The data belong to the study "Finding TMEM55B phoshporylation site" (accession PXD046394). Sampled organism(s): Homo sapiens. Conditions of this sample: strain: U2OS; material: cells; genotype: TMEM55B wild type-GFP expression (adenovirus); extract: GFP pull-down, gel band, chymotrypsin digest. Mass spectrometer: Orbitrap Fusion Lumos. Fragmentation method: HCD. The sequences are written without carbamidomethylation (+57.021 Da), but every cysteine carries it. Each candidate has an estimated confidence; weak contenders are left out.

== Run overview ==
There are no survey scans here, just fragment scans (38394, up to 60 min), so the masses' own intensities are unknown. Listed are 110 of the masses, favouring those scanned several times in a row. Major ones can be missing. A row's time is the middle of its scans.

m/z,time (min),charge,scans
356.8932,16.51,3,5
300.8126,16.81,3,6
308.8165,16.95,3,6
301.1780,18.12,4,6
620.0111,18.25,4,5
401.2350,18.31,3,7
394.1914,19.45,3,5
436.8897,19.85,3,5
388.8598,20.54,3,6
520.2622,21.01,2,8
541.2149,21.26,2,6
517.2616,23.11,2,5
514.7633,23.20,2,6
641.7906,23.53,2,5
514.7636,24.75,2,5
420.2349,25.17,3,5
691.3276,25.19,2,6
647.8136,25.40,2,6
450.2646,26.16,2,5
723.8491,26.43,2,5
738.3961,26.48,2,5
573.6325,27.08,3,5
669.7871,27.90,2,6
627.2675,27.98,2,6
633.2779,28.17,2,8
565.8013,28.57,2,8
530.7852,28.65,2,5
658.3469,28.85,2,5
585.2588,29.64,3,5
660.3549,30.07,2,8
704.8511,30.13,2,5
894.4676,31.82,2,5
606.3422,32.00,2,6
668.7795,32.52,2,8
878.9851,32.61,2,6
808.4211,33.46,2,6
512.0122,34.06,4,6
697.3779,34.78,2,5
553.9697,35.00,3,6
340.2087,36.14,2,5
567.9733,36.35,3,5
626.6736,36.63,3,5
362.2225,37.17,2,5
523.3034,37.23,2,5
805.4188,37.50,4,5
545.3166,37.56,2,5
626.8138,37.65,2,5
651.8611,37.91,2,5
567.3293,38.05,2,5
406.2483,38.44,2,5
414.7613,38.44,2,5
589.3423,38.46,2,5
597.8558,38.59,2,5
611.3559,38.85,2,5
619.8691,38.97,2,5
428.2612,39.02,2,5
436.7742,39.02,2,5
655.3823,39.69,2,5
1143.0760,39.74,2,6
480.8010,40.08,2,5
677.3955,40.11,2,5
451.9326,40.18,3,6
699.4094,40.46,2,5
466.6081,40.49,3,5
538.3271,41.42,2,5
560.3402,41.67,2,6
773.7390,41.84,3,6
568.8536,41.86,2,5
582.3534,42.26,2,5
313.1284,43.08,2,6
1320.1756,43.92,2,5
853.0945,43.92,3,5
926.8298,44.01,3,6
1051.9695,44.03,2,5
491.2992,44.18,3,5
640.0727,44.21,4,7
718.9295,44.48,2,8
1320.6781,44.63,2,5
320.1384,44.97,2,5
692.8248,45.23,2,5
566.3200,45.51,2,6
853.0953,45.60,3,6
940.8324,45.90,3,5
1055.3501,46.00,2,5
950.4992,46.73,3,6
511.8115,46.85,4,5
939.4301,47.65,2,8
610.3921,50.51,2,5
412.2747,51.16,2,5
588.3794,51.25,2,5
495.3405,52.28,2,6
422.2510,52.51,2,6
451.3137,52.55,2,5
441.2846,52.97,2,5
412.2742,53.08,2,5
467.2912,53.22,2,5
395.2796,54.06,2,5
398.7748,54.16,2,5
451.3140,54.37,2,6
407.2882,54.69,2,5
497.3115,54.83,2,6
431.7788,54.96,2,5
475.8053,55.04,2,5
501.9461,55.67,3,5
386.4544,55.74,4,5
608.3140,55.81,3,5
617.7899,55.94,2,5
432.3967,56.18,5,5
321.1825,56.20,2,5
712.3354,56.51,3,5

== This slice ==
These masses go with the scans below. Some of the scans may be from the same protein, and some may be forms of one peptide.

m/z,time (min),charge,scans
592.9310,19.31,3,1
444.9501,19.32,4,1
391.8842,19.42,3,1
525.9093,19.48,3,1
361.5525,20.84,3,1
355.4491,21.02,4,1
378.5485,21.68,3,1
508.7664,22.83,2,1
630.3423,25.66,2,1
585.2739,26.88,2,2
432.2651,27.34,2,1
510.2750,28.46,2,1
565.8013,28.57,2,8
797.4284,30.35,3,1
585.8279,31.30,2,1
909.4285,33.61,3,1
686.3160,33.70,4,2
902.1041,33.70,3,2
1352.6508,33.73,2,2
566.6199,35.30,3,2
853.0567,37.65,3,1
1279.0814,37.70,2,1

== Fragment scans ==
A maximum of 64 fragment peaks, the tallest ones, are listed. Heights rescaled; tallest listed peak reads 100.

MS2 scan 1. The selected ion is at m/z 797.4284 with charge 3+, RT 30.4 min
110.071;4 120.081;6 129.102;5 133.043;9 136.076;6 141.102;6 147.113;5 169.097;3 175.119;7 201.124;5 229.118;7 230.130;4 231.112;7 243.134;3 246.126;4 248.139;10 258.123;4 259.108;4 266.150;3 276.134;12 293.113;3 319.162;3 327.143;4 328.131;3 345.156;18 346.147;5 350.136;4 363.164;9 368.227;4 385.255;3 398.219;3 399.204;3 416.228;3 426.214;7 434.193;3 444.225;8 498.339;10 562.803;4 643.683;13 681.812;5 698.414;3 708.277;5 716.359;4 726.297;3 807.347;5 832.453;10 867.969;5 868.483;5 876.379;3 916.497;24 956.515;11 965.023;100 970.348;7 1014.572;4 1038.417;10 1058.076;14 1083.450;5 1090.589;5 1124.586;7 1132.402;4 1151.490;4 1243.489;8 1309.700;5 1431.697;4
Shortlist:
- QFSVPPAPTRPSCPAVAEIPLR - 0.99
Assignments: 175.12: y1 | 385.26: y3 | 498.34: y4 | 698.41: y6 | 1309.70: y12 | 832.45: y15++ | 867.97: y16++ | 916.50: y17++ | 965.02: y18++ | 1058.08: y20++ | 276.13: b2 | 363.16: b3 | 368.23: y3-NH3 | 956.52: y18-NH3++ | 258.12: b2-H2O | 259.11: b2-NH3 | 345.16: b3-H2O | 444.23: b4-H2O | 248.14: a2 | 141.10: int. PA-CO | 169.10: int. PA | 243.13: int. EI | 266.15: int. PPA | 120.08: imm F | 133.04: imm C(cam)

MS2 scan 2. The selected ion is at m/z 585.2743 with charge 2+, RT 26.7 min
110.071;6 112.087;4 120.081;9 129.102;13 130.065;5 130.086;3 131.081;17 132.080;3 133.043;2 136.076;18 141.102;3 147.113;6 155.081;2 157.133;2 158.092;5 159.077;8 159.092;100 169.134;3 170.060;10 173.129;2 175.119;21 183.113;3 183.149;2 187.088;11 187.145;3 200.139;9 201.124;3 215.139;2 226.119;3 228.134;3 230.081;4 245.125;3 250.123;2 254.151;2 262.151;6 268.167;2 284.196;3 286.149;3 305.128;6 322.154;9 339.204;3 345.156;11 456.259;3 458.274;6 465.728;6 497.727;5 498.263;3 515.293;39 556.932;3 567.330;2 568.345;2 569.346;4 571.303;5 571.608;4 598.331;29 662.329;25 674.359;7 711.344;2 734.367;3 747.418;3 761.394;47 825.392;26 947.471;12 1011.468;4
Shortlist:
- SAWYM(+15.99)GPVSR - 0.99
Assignments: 175.12: y1 | 262.15: y2 | 458.27: y4 | 515.29: y5 | 662.33: y6 | 825.39: y7 | 1011.47: y8 | 159.08: b2 | 345.16: b3 | 158.09: y1-NH3 | 245.13: y2-NH3 | 498.26: y5-NH3 | 598.33: y6-CH4SO | 761.39: y7-CH4SO | 947.47: y8-CH4SO | 497.73: y8-NH3++ | 131.08: a2 | 155.08: int. GP | 254.15: int. GPV | 112.09: imm R-NH3 | 136.08: imm Y | 159.09: imm W

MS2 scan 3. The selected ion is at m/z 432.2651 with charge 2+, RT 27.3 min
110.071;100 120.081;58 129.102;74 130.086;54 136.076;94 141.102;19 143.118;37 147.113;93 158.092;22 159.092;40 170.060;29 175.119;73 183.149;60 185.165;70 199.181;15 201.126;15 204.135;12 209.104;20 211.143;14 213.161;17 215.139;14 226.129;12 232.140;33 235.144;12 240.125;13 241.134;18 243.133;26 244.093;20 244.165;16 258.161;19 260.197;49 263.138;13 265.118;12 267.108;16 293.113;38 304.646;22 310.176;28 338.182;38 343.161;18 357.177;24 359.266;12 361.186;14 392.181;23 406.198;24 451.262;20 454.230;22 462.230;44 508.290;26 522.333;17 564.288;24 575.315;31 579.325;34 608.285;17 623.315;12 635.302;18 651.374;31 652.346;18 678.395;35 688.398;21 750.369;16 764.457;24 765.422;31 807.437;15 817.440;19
Shortlist:
- VLEYVIK - 0.99
Assignments: 147.11: y1 | 260.20: y2 | 359.27: y3 | 522.33: y4 | 651.37: y5 | 764.46: y6 | 213.16: b2 | 129.10: y1-H2O | 130.09: y1-NH3 | 185.17: a2 | 392.18: int. EYV | 406.20: int. LEY | 136.08: imm Y

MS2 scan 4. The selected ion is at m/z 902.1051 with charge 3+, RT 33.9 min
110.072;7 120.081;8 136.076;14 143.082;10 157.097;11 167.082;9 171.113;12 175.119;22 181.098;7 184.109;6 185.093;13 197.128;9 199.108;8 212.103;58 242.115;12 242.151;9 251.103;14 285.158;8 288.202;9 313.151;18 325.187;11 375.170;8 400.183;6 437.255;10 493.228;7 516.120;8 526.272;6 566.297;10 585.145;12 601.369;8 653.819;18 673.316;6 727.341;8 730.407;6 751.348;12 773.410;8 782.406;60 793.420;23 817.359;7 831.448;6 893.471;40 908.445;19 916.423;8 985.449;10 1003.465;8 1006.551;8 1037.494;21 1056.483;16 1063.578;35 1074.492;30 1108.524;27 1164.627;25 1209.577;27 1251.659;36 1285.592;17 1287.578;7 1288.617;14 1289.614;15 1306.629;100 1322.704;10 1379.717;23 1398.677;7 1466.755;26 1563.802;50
Shortlist:
- YPSPPMGSVSAPNLPTAEDNLEYVR - 0.98
Assignments: 175.12: y1 | 437.26: y3 | 566.30: y4 | 793.42: y6 | 908.45: y7 | 1037.49: y8 | 1108.52: y9 | 1209.58: y10 | 1306.63: y11 | 653.82: y11++ | 817.36: b8 | 916.42: b9 | 1003.47: b10 | 1074.49: b11 | 1285.59: b13 | 1398.68: b14 | 1288.62: y11-H2O | 1289.61: y11-NH3 | 985.45: b10-H2O | 1056.48: b11-H2O | 325.19: int. PNL | 375.17: int. MGSV | 136.08: imm Y
Looks chimeric with: AAVPSGASTGIYEALELR, 2+, precursor 902.97. Ions: 143.08: b2 | 242.15: b3 | 288.20: y2 | 601.37: y5 | 730.41: y6 | 893.47: y7 | 1063.58: y9 | 1164.63: y10 | 1251.66: y11 | 1322.70: y12 | 1379.72: y13 | 1466.76: y14 | 1563.80: y15

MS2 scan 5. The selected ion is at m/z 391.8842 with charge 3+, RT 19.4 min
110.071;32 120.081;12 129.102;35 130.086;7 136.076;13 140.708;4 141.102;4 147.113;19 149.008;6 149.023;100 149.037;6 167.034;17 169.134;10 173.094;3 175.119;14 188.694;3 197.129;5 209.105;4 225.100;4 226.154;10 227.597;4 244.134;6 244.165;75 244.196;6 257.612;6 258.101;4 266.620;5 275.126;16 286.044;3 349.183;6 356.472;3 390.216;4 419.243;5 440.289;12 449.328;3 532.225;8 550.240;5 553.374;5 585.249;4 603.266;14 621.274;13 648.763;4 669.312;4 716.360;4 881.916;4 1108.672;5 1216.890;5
Shortlist:
- HHTSSAIPVPK - 0.99
Assignments: 147.11: y1 | 244.17: y2 | 440.29: y4 | 553.37: y5 | 275.13: b2 | 550.24: b5 | 621.27: b6 | 129.10: y1-H2O | 130.09: y1-NH3 | 226.15: y2-H2O | 532.23: b5-H2O | 266.62: b5-H2O++ | 603.27: b6-H2O | 716.36: b7-H2O | 110.07: imm H

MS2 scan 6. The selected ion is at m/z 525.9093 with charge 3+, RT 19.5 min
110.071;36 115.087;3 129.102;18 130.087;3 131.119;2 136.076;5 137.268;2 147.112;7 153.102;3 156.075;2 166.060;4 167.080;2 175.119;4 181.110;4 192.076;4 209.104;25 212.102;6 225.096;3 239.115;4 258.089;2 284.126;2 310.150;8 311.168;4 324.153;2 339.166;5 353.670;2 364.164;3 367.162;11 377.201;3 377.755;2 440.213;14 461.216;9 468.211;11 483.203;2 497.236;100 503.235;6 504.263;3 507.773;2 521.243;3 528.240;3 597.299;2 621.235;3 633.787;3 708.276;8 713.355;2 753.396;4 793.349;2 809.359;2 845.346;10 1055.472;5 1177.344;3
Shortlist:
- AHTPNPLHSCPCGK - 0.99
Assignments: 147.11: y1 | 364.16: y3 | 461.22: y4 | 708.28: y6 | 1055.47: y9 | 528.24: y9++ | 633.79: y11++ | 209.10: b2 | 310.15: b3 | 521.24: b5 | 129.10: y1-H2O | 130.09: y1-NH3 | 503.24: b5-H2O | 181.11: a2 | 110.07: imm H

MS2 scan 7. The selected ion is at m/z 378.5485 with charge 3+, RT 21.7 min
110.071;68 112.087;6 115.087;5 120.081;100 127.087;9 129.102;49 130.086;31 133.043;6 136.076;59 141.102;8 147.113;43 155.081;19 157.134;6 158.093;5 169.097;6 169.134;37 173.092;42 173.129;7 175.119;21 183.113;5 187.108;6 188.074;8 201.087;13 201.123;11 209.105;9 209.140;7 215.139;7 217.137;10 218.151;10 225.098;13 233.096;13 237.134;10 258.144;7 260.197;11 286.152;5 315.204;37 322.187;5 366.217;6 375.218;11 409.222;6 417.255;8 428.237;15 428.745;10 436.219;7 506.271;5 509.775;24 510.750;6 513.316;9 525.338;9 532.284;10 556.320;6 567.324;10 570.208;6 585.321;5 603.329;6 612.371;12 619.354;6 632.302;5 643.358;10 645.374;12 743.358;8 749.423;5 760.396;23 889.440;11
Shortlist:
- AELAHSPLPAK - 0.99
Assignments: 147.11: y1 | 218.15: y2 | 315.20: y3 | 525.34: y5 | 612.37: y6 | 749.42: y7 | 375.22: y7++ | 201.09: b2 | 129.10: y1-H2O | 130.09: y1-NH3 | 201.12: y2-NH3 | 366.22: y7-H2O++ | 173.09: a2 | 322.19: int. LAH | 409.22: int. LAHS | 110.07: imm H
Looks chimeric with: LMEDLDRNK, 3+, precursor 378.53. Ions: 417.26: y3 | 532.28: y4 | 760.40: y6 | 889.44: y7

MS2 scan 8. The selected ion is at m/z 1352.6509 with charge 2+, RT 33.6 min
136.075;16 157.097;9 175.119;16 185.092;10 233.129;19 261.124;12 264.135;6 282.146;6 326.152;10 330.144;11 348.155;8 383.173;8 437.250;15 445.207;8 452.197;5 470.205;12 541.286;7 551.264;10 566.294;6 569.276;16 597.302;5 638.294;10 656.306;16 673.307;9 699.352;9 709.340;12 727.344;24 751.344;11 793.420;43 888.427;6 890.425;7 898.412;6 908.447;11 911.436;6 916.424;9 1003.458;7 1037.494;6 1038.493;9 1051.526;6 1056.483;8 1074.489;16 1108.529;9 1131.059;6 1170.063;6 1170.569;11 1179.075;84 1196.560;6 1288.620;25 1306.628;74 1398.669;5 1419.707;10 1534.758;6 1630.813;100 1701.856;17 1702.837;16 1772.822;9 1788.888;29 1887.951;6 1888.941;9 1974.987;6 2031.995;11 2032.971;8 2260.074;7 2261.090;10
Same neutral mass as scan 4, in a different charge state and at about the same time. The peaks in common include scan 4's y1, y3, y4, y6, y7, y8, y9 and y11.
Shortlist:
- YPSPPMGSVSAPNLPTAEDNLEYVR - 0.99
Assignments: 175.12: y1 | 437.25: y3 | 566.29: y4 | 793.42: y6 | 908.45: y7 | 1037.49: y8 | 1108.53: y9 | 1306.63: y11 | 1419.71: y12 | 1630.81: y14 | 1701.86: y15 | 1788.89: y16 | 1887.95: y17 | 1974.99: y18 | 2032.00: y19 | 2260.07: y21 | 1179.08: y22++ | 261.12: b2 | 348.16: b3 | 445.21: b4 | 673.31: b6 | 916.42: b9 | 1003.46: b10 | 1074.49: b11 | 1398.67: b14 | 890.43: y7-H2O | 1288.62: y11-H2O | 1170.06: y22-H2O++ | 1170.57: y22-NH3++ | 330.14: b3-H2O | 898.41: b9-H2O | 1056.48: b11-H2O | 233.13: a2 | 888.43: a9 | 157.10: int. PS-CO | 185.09: int. PS | 264.14: int. PSP-H2O | 282.15: int. PSP | 326.15: int. PPM | 383.17: int. PPMG | 470.21: int. PPMGS | 569.28: int. PPMGSV | 136.08: imm Y | 1888.94: y17 isotope | 2261.09: y21 isotope

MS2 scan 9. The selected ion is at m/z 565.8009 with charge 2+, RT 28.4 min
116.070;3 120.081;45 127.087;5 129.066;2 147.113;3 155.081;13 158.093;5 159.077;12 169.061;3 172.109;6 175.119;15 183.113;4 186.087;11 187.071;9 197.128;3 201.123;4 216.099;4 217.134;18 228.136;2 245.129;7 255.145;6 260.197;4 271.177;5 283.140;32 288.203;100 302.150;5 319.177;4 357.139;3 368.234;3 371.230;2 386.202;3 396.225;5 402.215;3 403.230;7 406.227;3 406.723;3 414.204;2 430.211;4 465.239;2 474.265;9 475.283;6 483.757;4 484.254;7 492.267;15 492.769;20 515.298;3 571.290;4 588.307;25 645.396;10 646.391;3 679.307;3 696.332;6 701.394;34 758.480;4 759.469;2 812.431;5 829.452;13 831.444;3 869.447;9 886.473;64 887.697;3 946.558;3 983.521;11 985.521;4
Shortlist:
- FPGQLNADLR - 0.99
Assignments: 175.12: y1 | 288.20: y2 | 403.23: y3 | 474.27: y4 | 588.31: y5 | 701.39: y6 | 829.45: y7 | 886.47: y8 | 983.52: y9 | 492.27: y9++ | 245.13: b2 | 302.15: b3 | 430.21: b4 | 158.09: y1-NH3 | 271.18: y2-NH3 | 386.20: y3-NH3 | 812.43: y7-NH3 | 406.23: y7-H2O++ | 869.45: y8-NH3 | 483.76: y9-NH3++ | 217.13: a2 | 402.22: a4 | 127.09: int. PG-CO | 155.08: int. PG | 159.08: int. AD-CO | 186.09: int. GQ | 187.07: int. AD | 228.14: int. LN | 283.14: int. PGQ | 396.23: int. PGQL | 120.08: imm F

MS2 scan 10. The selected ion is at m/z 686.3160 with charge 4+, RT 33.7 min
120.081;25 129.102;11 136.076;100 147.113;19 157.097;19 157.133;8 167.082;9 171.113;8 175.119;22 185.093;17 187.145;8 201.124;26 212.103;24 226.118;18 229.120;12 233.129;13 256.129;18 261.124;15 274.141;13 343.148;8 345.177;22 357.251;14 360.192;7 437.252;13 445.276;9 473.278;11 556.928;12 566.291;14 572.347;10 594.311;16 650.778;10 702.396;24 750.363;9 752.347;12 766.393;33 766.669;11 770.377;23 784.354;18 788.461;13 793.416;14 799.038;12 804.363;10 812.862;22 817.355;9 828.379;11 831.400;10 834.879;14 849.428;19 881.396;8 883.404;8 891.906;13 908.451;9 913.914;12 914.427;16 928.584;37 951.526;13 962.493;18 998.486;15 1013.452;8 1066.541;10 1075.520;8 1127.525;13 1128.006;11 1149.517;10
Shortlist:
- YPSPPMGSVSAPNLPTAEDNLEYVR with a calcium ion in place of two protons (+37.947 Da); the site is not settled - 0.40
- other - 0.60
Assignments: 175.12: y1 | 437.25: y3 | 566.29: y4 | 793.42: y6 | 908.45: y7 | 834.88: y14++ | 913.91: y16++ | 1149.52: y21++ | 261.12: b2 | 817.36: b8 | 233.13: a2 | 256.13: int. SAP | 274.14: int. SVS | 345.18: int. SVSA | 136.08: imm Y

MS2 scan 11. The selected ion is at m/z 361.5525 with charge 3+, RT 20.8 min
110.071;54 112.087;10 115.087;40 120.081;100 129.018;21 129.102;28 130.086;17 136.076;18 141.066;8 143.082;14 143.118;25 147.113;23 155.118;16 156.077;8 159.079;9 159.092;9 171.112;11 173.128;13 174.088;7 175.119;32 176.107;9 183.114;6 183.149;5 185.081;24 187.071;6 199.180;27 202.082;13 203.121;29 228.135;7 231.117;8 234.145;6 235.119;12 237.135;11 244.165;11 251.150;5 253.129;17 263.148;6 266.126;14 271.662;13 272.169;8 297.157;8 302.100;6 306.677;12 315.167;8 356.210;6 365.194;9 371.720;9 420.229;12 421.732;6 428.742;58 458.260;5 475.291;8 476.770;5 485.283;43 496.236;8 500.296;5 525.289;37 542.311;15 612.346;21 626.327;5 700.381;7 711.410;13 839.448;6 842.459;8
Shortlist:
- IINSLPNRR - 0.99
Assignments: 175.12: y1 | 542.31: y4 | 271.66: y4++ | 371.72: y6++ | 428.74: y7++ | 485.28: y8++ | 525.29: y4-NH3 | 263.15: y4-NH3++ | 839.45: y7-NH3 | 420.23: y7-NH3++ | 476.77: y8-NH3++ | 199.18: a2 | 297.16: int. INS-H2O | 315.17: int. INS | 112.09: imm R-NH3

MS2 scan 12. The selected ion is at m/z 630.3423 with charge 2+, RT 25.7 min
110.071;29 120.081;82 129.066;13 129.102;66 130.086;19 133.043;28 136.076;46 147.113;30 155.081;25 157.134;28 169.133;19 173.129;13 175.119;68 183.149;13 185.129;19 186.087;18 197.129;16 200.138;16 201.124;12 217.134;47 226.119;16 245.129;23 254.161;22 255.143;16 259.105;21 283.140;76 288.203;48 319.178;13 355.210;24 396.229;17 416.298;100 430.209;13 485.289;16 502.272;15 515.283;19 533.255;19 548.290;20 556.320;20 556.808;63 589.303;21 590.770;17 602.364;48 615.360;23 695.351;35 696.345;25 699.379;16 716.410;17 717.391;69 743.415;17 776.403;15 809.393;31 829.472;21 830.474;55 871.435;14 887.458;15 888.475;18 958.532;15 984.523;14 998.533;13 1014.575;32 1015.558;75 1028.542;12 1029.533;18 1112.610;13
Compared with scan 9, the neutral mass is about 129.08 Da heavier. The peaks in common include that scan's b2 and b4. Moved by the same mass: scan 9's y5 to 717.39 (y6 here), y6 to 830.47 (y7 here), y7 to 958.53 (y8 here), y8 to 1015.56 (y9 here), y9 to 1112.61 (y10 here).
Shortlist:
- FPGQLN(+0.98)ADLRK - 0.99
Assignments: 147.11: y1 | 416.30: y3 | 602.36: y5 | 717.39: y6 | 830.47: y7 | 958.53: y8 | 1015.56: y9 | 1112.61: y10 | 556.81: y10++ | 245.13: b2 | 430.21: b4 | 129.10: y1-H2O | 130.09: y1-NH3 | 699.38: y6-H2O | 998.53: y9-NH3 | 548.29: b10-H2O++ | 217.13: a2 | 283.14: int. PGQ | 120.08: imm F

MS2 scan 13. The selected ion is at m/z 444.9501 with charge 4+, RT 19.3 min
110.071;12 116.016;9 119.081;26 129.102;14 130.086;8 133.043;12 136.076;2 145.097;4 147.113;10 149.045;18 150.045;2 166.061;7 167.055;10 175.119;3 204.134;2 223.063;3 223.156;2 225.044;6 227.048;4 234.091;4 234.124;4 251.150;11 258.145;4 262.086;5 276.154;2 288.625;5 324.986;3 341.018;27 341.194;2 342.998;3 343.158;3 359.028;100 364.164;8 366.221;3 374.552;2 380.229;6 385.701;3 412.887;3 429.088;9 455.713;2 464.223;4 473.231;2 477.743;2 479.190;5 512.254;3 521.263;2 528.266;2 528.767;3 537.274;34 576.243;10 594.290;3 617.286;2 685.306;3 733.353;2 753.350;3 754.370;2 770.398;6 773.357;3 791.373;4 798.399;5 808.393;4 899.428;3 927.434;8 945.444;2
Shortlist:
- IHTGERPYSCPDCGK - 0.99
Assignments: 147.11: y1 | 204.13: y2 | 364.16: y3 | 479.19: y4 | 576.24: y5 | 288.63: y5++ | 251.15: b2 | 477.74: b8++ | 521.26: b9++ | 129.10: y1-H2O | 130.09: y1-NH3 | 512.25: b9-H2O++ | 223.16: a2 | 110.07: imm H | 133.04: imm C(cam) | 136.08: imm Y

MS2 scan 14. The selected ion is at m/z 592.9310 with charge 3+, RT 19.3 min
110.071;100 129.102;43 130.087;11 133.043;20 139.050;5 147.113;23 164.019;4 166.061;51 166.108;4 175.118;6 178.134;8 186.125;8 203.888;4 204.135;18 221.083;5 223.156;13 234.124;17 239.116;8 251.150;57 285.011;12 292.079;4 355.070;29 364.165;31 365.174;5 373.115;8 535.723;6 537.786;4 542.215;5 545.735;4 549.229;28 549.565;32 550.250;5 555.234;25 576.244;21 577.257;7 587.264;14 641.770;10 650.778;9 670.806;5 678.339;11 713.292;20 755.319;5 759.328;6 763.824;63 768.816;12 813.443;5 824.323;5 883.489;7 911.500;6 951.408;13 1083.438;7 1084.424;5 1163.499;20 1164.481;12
The same neutral mass as scan 13, at another charge and at about the same time. Recurring here: scan 13's b2, y1, y2, y3 and y5.
Shortlist:
- IHTGERPYSCPDCGK - 0.99
Assignments: 147.11: y1 | 204.14: y2 | 364.17: y3 | 576.24: y5 | 1083.44: y9 | 542.22: y9++ | 713.29: y12++ | 763.82: y13++ | 555.23: y14+++ | 251.15: b2 | 129.10: y1-H2O | 130.09: y1-NH3 | 186.13: y2-H2O | 755.32: y13-NH3++ | 223.16: a2 | 587.26: prec-NH3+++ | 239.12: int. HT | 373.12: int. CPD | 110.07: imm H | 133.04: imm C(cam)

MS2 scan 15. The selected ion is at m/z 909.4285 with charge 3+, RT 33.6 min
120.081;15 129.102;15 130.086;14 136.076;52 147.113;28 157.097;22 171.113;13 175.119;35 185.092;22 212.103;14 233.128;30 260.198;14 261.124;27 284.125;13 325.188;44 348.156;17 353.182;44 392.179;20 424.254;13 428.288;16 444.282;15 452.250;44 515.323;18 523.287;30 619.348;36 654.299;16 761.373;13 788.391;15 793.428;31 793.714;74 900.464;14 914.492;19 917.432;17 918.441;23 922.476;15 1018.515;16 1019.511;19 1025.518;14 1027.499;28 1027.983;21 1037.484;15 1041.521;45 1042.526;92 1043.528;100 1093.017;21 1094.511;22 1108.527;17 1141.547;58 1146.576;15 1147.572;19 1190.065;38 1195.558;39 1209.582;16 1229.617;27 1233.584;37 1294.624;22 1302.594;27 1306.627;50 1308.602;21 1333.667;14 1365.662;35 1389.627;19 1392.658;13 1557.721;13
Shortlist: none found

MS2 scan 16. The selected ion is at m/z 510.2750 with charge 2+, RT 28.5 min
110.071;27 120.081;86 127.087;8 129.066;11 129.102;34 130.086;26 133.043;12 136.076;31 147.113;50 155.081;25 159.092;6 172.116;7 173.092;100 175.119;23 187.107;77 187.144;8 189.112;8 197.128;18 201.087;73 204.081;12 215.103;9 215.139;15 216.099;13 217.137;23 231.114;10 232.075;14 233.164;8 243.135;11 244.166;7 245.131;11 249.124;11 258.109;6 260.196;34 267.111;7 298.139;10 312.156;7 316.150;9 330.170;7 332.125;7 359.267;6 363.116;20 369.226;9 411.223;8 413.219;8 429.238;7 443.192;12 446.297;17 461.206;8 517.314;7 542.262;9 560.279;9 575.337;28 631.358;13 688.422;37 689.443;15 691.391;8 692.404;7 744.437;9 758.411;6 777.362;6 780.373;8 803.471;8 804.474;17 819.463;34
Shortlist:
- AEMLESVIK - 0.99
Assignments: 147.11: y1 | 260.20: y2 | 359.27: y3 | 446.30: y4 | 575.34: y5 | 688.42: y6 | 819.46: y7 | 201.09: b2 | 332.13: b3 | 129.10: y1-H2O | 130.09: y1-NH3 | 215.14: y4-NH3++ | 173.09: a2 | 298.14: int. ESV-H2O | 316.15: int. ESV | 461.21: int. MLES

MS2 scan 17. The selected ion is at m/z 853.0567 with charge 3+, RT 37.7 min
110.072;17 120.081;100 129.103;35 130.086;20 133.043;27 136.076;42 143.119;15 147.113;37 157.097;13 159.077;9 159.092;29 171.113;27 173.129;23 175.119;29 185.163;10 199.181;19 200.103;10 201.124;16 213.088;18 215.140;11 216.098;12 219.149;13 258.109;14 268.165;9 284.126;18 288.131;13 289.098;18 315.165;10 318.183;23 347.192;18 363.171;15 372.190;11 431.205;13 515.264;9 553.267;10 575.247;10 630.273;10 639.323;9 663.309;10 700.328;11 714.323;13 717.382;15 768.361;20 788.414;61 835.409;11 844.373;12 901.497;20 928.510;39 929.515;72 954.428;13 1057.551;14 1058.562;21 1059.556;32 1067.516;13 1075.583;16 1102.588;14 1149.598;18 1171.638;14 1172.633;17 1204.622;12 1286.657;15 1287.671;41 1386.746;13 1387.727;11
Shortlist:
- APDPWFSTYDSTCQIAQEIAEK - 0.90
Assignments: 147.11: y1 | 347.19: y3 | 717.38: y6 | 788.41: y7 | 901.50: y8 | 284.13: b3 | 714.32: b6 | 129.10: y1-H2O | 130.09: y1-NH3 | 431.21: int. PWF | 120.08: imm F | 133.04: imm C(cam) | 136.08: imm Y | 159.09: imm W

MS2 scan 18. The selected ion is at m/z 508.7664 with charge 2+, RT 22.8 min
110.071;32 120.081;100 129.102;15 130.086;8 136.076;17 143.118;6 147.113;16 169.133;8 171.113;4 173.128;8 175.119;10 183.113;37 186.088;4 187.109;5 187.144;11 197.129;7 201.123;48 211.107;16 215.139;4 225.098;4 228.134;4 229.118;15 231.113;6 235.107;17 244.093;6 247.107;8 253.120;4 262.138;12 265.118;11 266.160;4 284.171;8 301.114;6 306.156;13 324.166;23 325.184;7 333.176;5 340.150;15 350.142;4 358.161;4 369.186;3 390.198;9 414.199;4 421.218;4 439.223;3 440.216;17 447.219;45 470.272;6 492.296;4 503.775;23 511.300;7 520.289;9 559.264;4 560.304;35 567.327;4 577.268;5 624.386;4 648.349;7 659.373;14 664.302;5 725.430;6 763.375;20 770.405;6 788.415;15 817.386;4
Shortlist:
- EVEVIGGADK - 0.99
Assignments: 147.11: y1 | 262.14: y2 | 333.18: y3 | 390.20: y4 | 447.22: y5 | 560.30: y6 | 659.37: y7 | 788.42: y8 | 229.12: b2 | 358.16: b3 | 129.10: y1-H2O | 130.09: y1-NH3 | 770.41: y8-H2O | 211.11: b2-H2O | 340.15: b3-H2O | 201.12: a2 | 186.09: int. GGA | 228.13: int. IGG | 244.09: int. GAD | 301.11: int. GGAD
Looks chimeric with: VSHPVQNFS, 2+, precursor 507.75. Ions: 187.11: b2 | 253.12: y2 | 324.17: b3 | 421.22: b4 | 520.29: b5 | 648.35: b6

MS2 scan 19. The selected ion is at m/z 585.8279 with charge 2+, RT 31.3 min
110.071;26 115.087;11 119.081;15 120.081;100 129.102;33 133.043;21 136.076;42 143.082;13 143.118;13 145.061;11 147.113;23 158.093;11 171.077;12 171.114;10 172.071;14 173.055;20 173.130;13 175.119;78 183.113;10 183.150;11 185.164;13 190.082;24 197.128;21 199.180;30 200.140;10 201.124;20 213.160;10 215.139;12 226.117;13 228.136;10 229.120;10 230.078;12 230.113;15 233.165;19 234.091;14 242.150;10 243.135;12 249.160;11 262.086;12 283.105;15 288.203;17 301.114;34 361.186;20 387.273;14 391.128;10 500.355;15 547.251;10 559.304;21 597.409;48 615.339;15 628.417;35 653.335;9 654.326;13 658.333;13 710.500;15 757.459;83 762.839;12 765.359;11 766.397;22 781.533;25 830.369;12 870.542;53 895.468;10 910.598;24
Shortlist:
- DGQIEQLVLR - 0.99
Assignments: 175.12: y1 | 288.20: y2 | 387.27: y3 | 500.36: y4 | 628.42: y5 | 757.46: y6 | 870.54: y7 | 173.06: b2 | 301.11: b3 | 158.09: y1-NH3 | 283.11: b3-H2O | 145.06: a2

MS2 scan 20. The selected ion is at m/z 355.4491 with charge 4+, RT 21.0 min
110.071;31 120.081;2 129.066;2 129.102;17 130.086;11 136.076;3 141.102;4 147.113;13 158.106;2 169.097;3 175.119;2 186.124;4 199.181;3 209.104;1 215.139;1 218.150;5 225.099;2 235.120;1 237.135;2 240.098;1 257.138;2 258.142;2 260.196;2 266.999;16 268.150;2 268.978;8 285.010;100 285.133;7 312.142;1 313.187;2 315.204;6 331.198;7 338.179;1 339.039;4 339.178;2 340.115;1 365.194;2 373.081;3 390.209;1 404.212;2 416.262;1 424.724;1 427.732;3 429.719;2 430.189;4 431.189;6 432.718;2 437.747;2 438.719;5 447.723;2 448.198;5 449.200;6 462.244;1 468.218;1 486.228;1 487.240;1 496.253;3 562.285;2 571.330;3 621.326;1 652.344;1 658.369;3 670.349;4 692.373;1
Relative to scan 7, this peptide measures about 285.14 Da heavier. The peaks in common include scan 7's y1, y2 and y3. Moved by the same mass: scan 7's b2 to 486.23 (b4 here).
Shortlist:
- ERAELAHSPLPAK - 0.99
Assignments: 147.11: y1 | 218.15: y2 | 315.20: y3 | 158.11: y3++ | 486.23: b4 | 670.35: b6 | 404.21: b7++ | 447.72: b8++ | 496.25: b9++ | 129.10: y1-H2O | 130.09: y1-NH3 | 339.18: b3-H2O | 468.22: b4-H2O | 652.34: b6-H2O | 438.72: b8-H2O++ | 487.24: b9-H2O++ | 110.07: imm H

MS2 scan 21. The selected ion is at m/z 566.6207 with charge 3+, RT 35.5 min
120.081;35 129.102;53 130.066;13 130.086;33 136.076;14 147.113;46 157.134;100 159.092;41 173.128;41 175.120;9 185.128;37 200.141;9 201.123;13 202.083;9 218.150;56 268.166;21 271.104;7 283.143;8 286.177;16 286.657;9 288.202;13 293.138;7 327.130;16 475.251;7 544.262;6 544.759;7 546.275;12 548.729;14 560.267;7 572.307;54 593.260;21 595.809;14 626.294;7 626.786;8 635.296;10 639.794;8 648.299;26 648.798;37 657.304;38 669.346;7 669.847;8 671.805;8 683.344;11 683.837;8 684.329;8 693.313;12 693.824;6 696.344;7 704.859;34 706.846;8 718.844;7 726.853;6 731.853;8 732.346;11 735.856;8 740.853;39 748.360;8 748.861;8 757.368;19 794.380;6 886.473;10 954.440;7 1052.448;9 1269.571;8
Shortlist:
- ALTVPELTQQVFDAK + a potassium ion in place of a proton (+37.956 Da) (site open) - 0.40
- other - 0.60
Assignments: 147.11: y1 | 218.15: y2 | 657.30: y11++ | 706.85: y12++ | 757.37: y13++ | 185.13: b2 | 286.18: b3 | 129.10: y1-H2O | 130.09: y1-NH3 | 200.14: y2-H2O | 201.12: y2-NH3 | 648.30: y11-H2O++ | 648.80: y11-NH3++ | 748.36: y13-H2O++ | 748.86: y13-NH3++ | 268.17: b3-H2O | 157.13: a2 | 120.08: imm F

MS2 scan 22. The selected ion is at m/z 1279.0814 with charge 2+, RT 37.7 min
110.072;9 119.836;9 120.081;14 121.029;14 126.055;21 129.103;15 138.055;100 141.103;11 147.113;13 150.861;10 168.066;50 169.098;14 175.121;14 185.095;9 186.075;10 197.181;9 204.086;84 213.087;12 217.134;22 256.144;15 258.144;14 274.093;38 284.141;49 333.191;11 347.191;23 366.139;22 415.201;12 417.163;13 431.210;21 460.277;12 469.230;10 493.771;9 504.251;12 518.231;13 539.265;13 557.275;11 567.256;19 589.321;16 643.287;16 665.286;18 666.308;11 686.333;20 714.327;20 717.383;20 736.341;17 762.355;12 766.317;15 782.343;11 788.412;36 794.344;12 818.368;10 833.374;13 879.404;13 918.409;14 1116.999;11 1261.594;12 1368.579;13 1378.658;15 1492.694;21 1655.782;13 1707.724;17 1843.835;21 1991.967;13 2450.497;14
Same neutral mass as scan 17, at another charge and at about the same time. The peaks in common include that scan's b6, y1, y3, y6 and y7.
Shortlist:
- APDPWFSTYDSTCQIAQEIAEK - 0.99
Assignments: 147.11: y1 | 347.19: y3 | 460.28: y4 | 589.32: y5 | 717.38: y6 | 788.41: y7 | 1492.69: y13 | 1655.78: y14 | 1843.84: y16 | 169.10: b2 | 567.26: b5 | 714.33: b6 | 1368.58: b12 | 129.10: y1-H2O | 258.14: y2-H2O | 141.10: a2 | 539.27: a5 | 686.33: a6 | 431.21: int. PWF | 643.29: int. PDPWF | 120.08: imm F

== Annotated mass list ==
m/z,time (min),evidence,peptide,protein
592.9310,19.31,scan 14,IHTGERPYSCPDCGK,ZNF574
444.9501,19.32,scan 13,IHTGERPYSCPDCGK,ZNF574
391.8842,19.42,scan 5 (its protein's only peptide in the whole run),HHTSSAIPVPK,UVRAG (rests on one peptide)
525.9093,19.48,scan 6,AHTPNPLHSCPCGK,ZNF574
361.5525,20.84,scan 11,IINSLPNRR,CRKL
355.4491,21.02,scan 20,ERAELAHSPLPAK,MXRA8
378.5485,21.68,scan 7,AELAHSPLPAK,MXRA8
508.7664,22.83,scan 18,EVEVIGGADK,TK1
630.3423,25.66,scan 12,FPGQLN(+0.98)ADLRK,TUBB (or a close relative)
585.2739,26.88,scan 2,SAWYM(+15.99)GPVSR,CRKL
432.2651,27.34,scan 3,VLEYVIK,MAGEA1
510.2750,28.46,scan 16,AEMLESVIK,MAGEA1 (or a close relative)
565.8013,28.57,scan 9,FPGQLNADLR,TUBB (or a close relative)
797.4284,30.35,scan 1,QFSVPPAPTRPSCPAVAEIPLR,KIF2C
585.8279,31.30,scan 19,DGQIEQLVLR,RHBDF2
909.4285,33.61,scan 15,unknown,-
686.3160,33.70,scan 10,YPSPPMGSVSAPNLPTAEDNLEYVR + a calcium ion in place of two protons (+37.947 Da) (site open) (only a guess),"CRKL, if the peptide is right"
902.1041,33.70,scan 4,YPSPPMGSVSAPNLPTAEDNLEYVR,CRKL
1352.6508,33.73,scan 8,YPSPPMGSVSAPNLPTAEDNLEYVR,CRKL
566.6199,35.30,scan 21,"ALTVPELTQQVFDAK and a potassium ion in place of a proton (+37.956 Da), position not fixed by the fragments (only a guess)","TUBB, if the peptide is right"
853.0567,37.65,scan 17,APDPWFSTYDSTCQIAQEIAEK,STX8
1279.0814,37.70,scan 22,APDPWFSTYDSTCQIAQEIAEK,STX8

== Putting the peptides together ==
- Scans 2, 4, 8 and 11: 3 peptides of Crk-like protein (CRKL, P46109). These scans cover residues 12-21, 62-70 and 105-129 of its 303 residues. Scan 10 may belong here too.
- Scans 3 and 16: 2 peptides of Melanoma-associated antigen 1 (MAGEA1, P43355). These scans cover residues 126-134 and 279-285 of its 309 residues. 1 of the peptides could also come from a close relative.
- Scans 6, 13 and 14: 2 peptides of Zinc finger protein 574 (ZNF574, Q6ZN55). These scans cover residues 385-398 and 815-829 of its 896 residues.
- Scans 7 and 20: 2 peptides of Matrix remodeling-associated protein 8 (MXRA8, Q9BRK3). These scans cover residues 416-428 of its 442 residues.
- Scans 9 and 12: 2 peptides of Tubulin beta chain (TUBB, P07437). These scans cover residues 242-252 of its 444 residues. Each could also come from a close relative. Scan 21 may belong here too.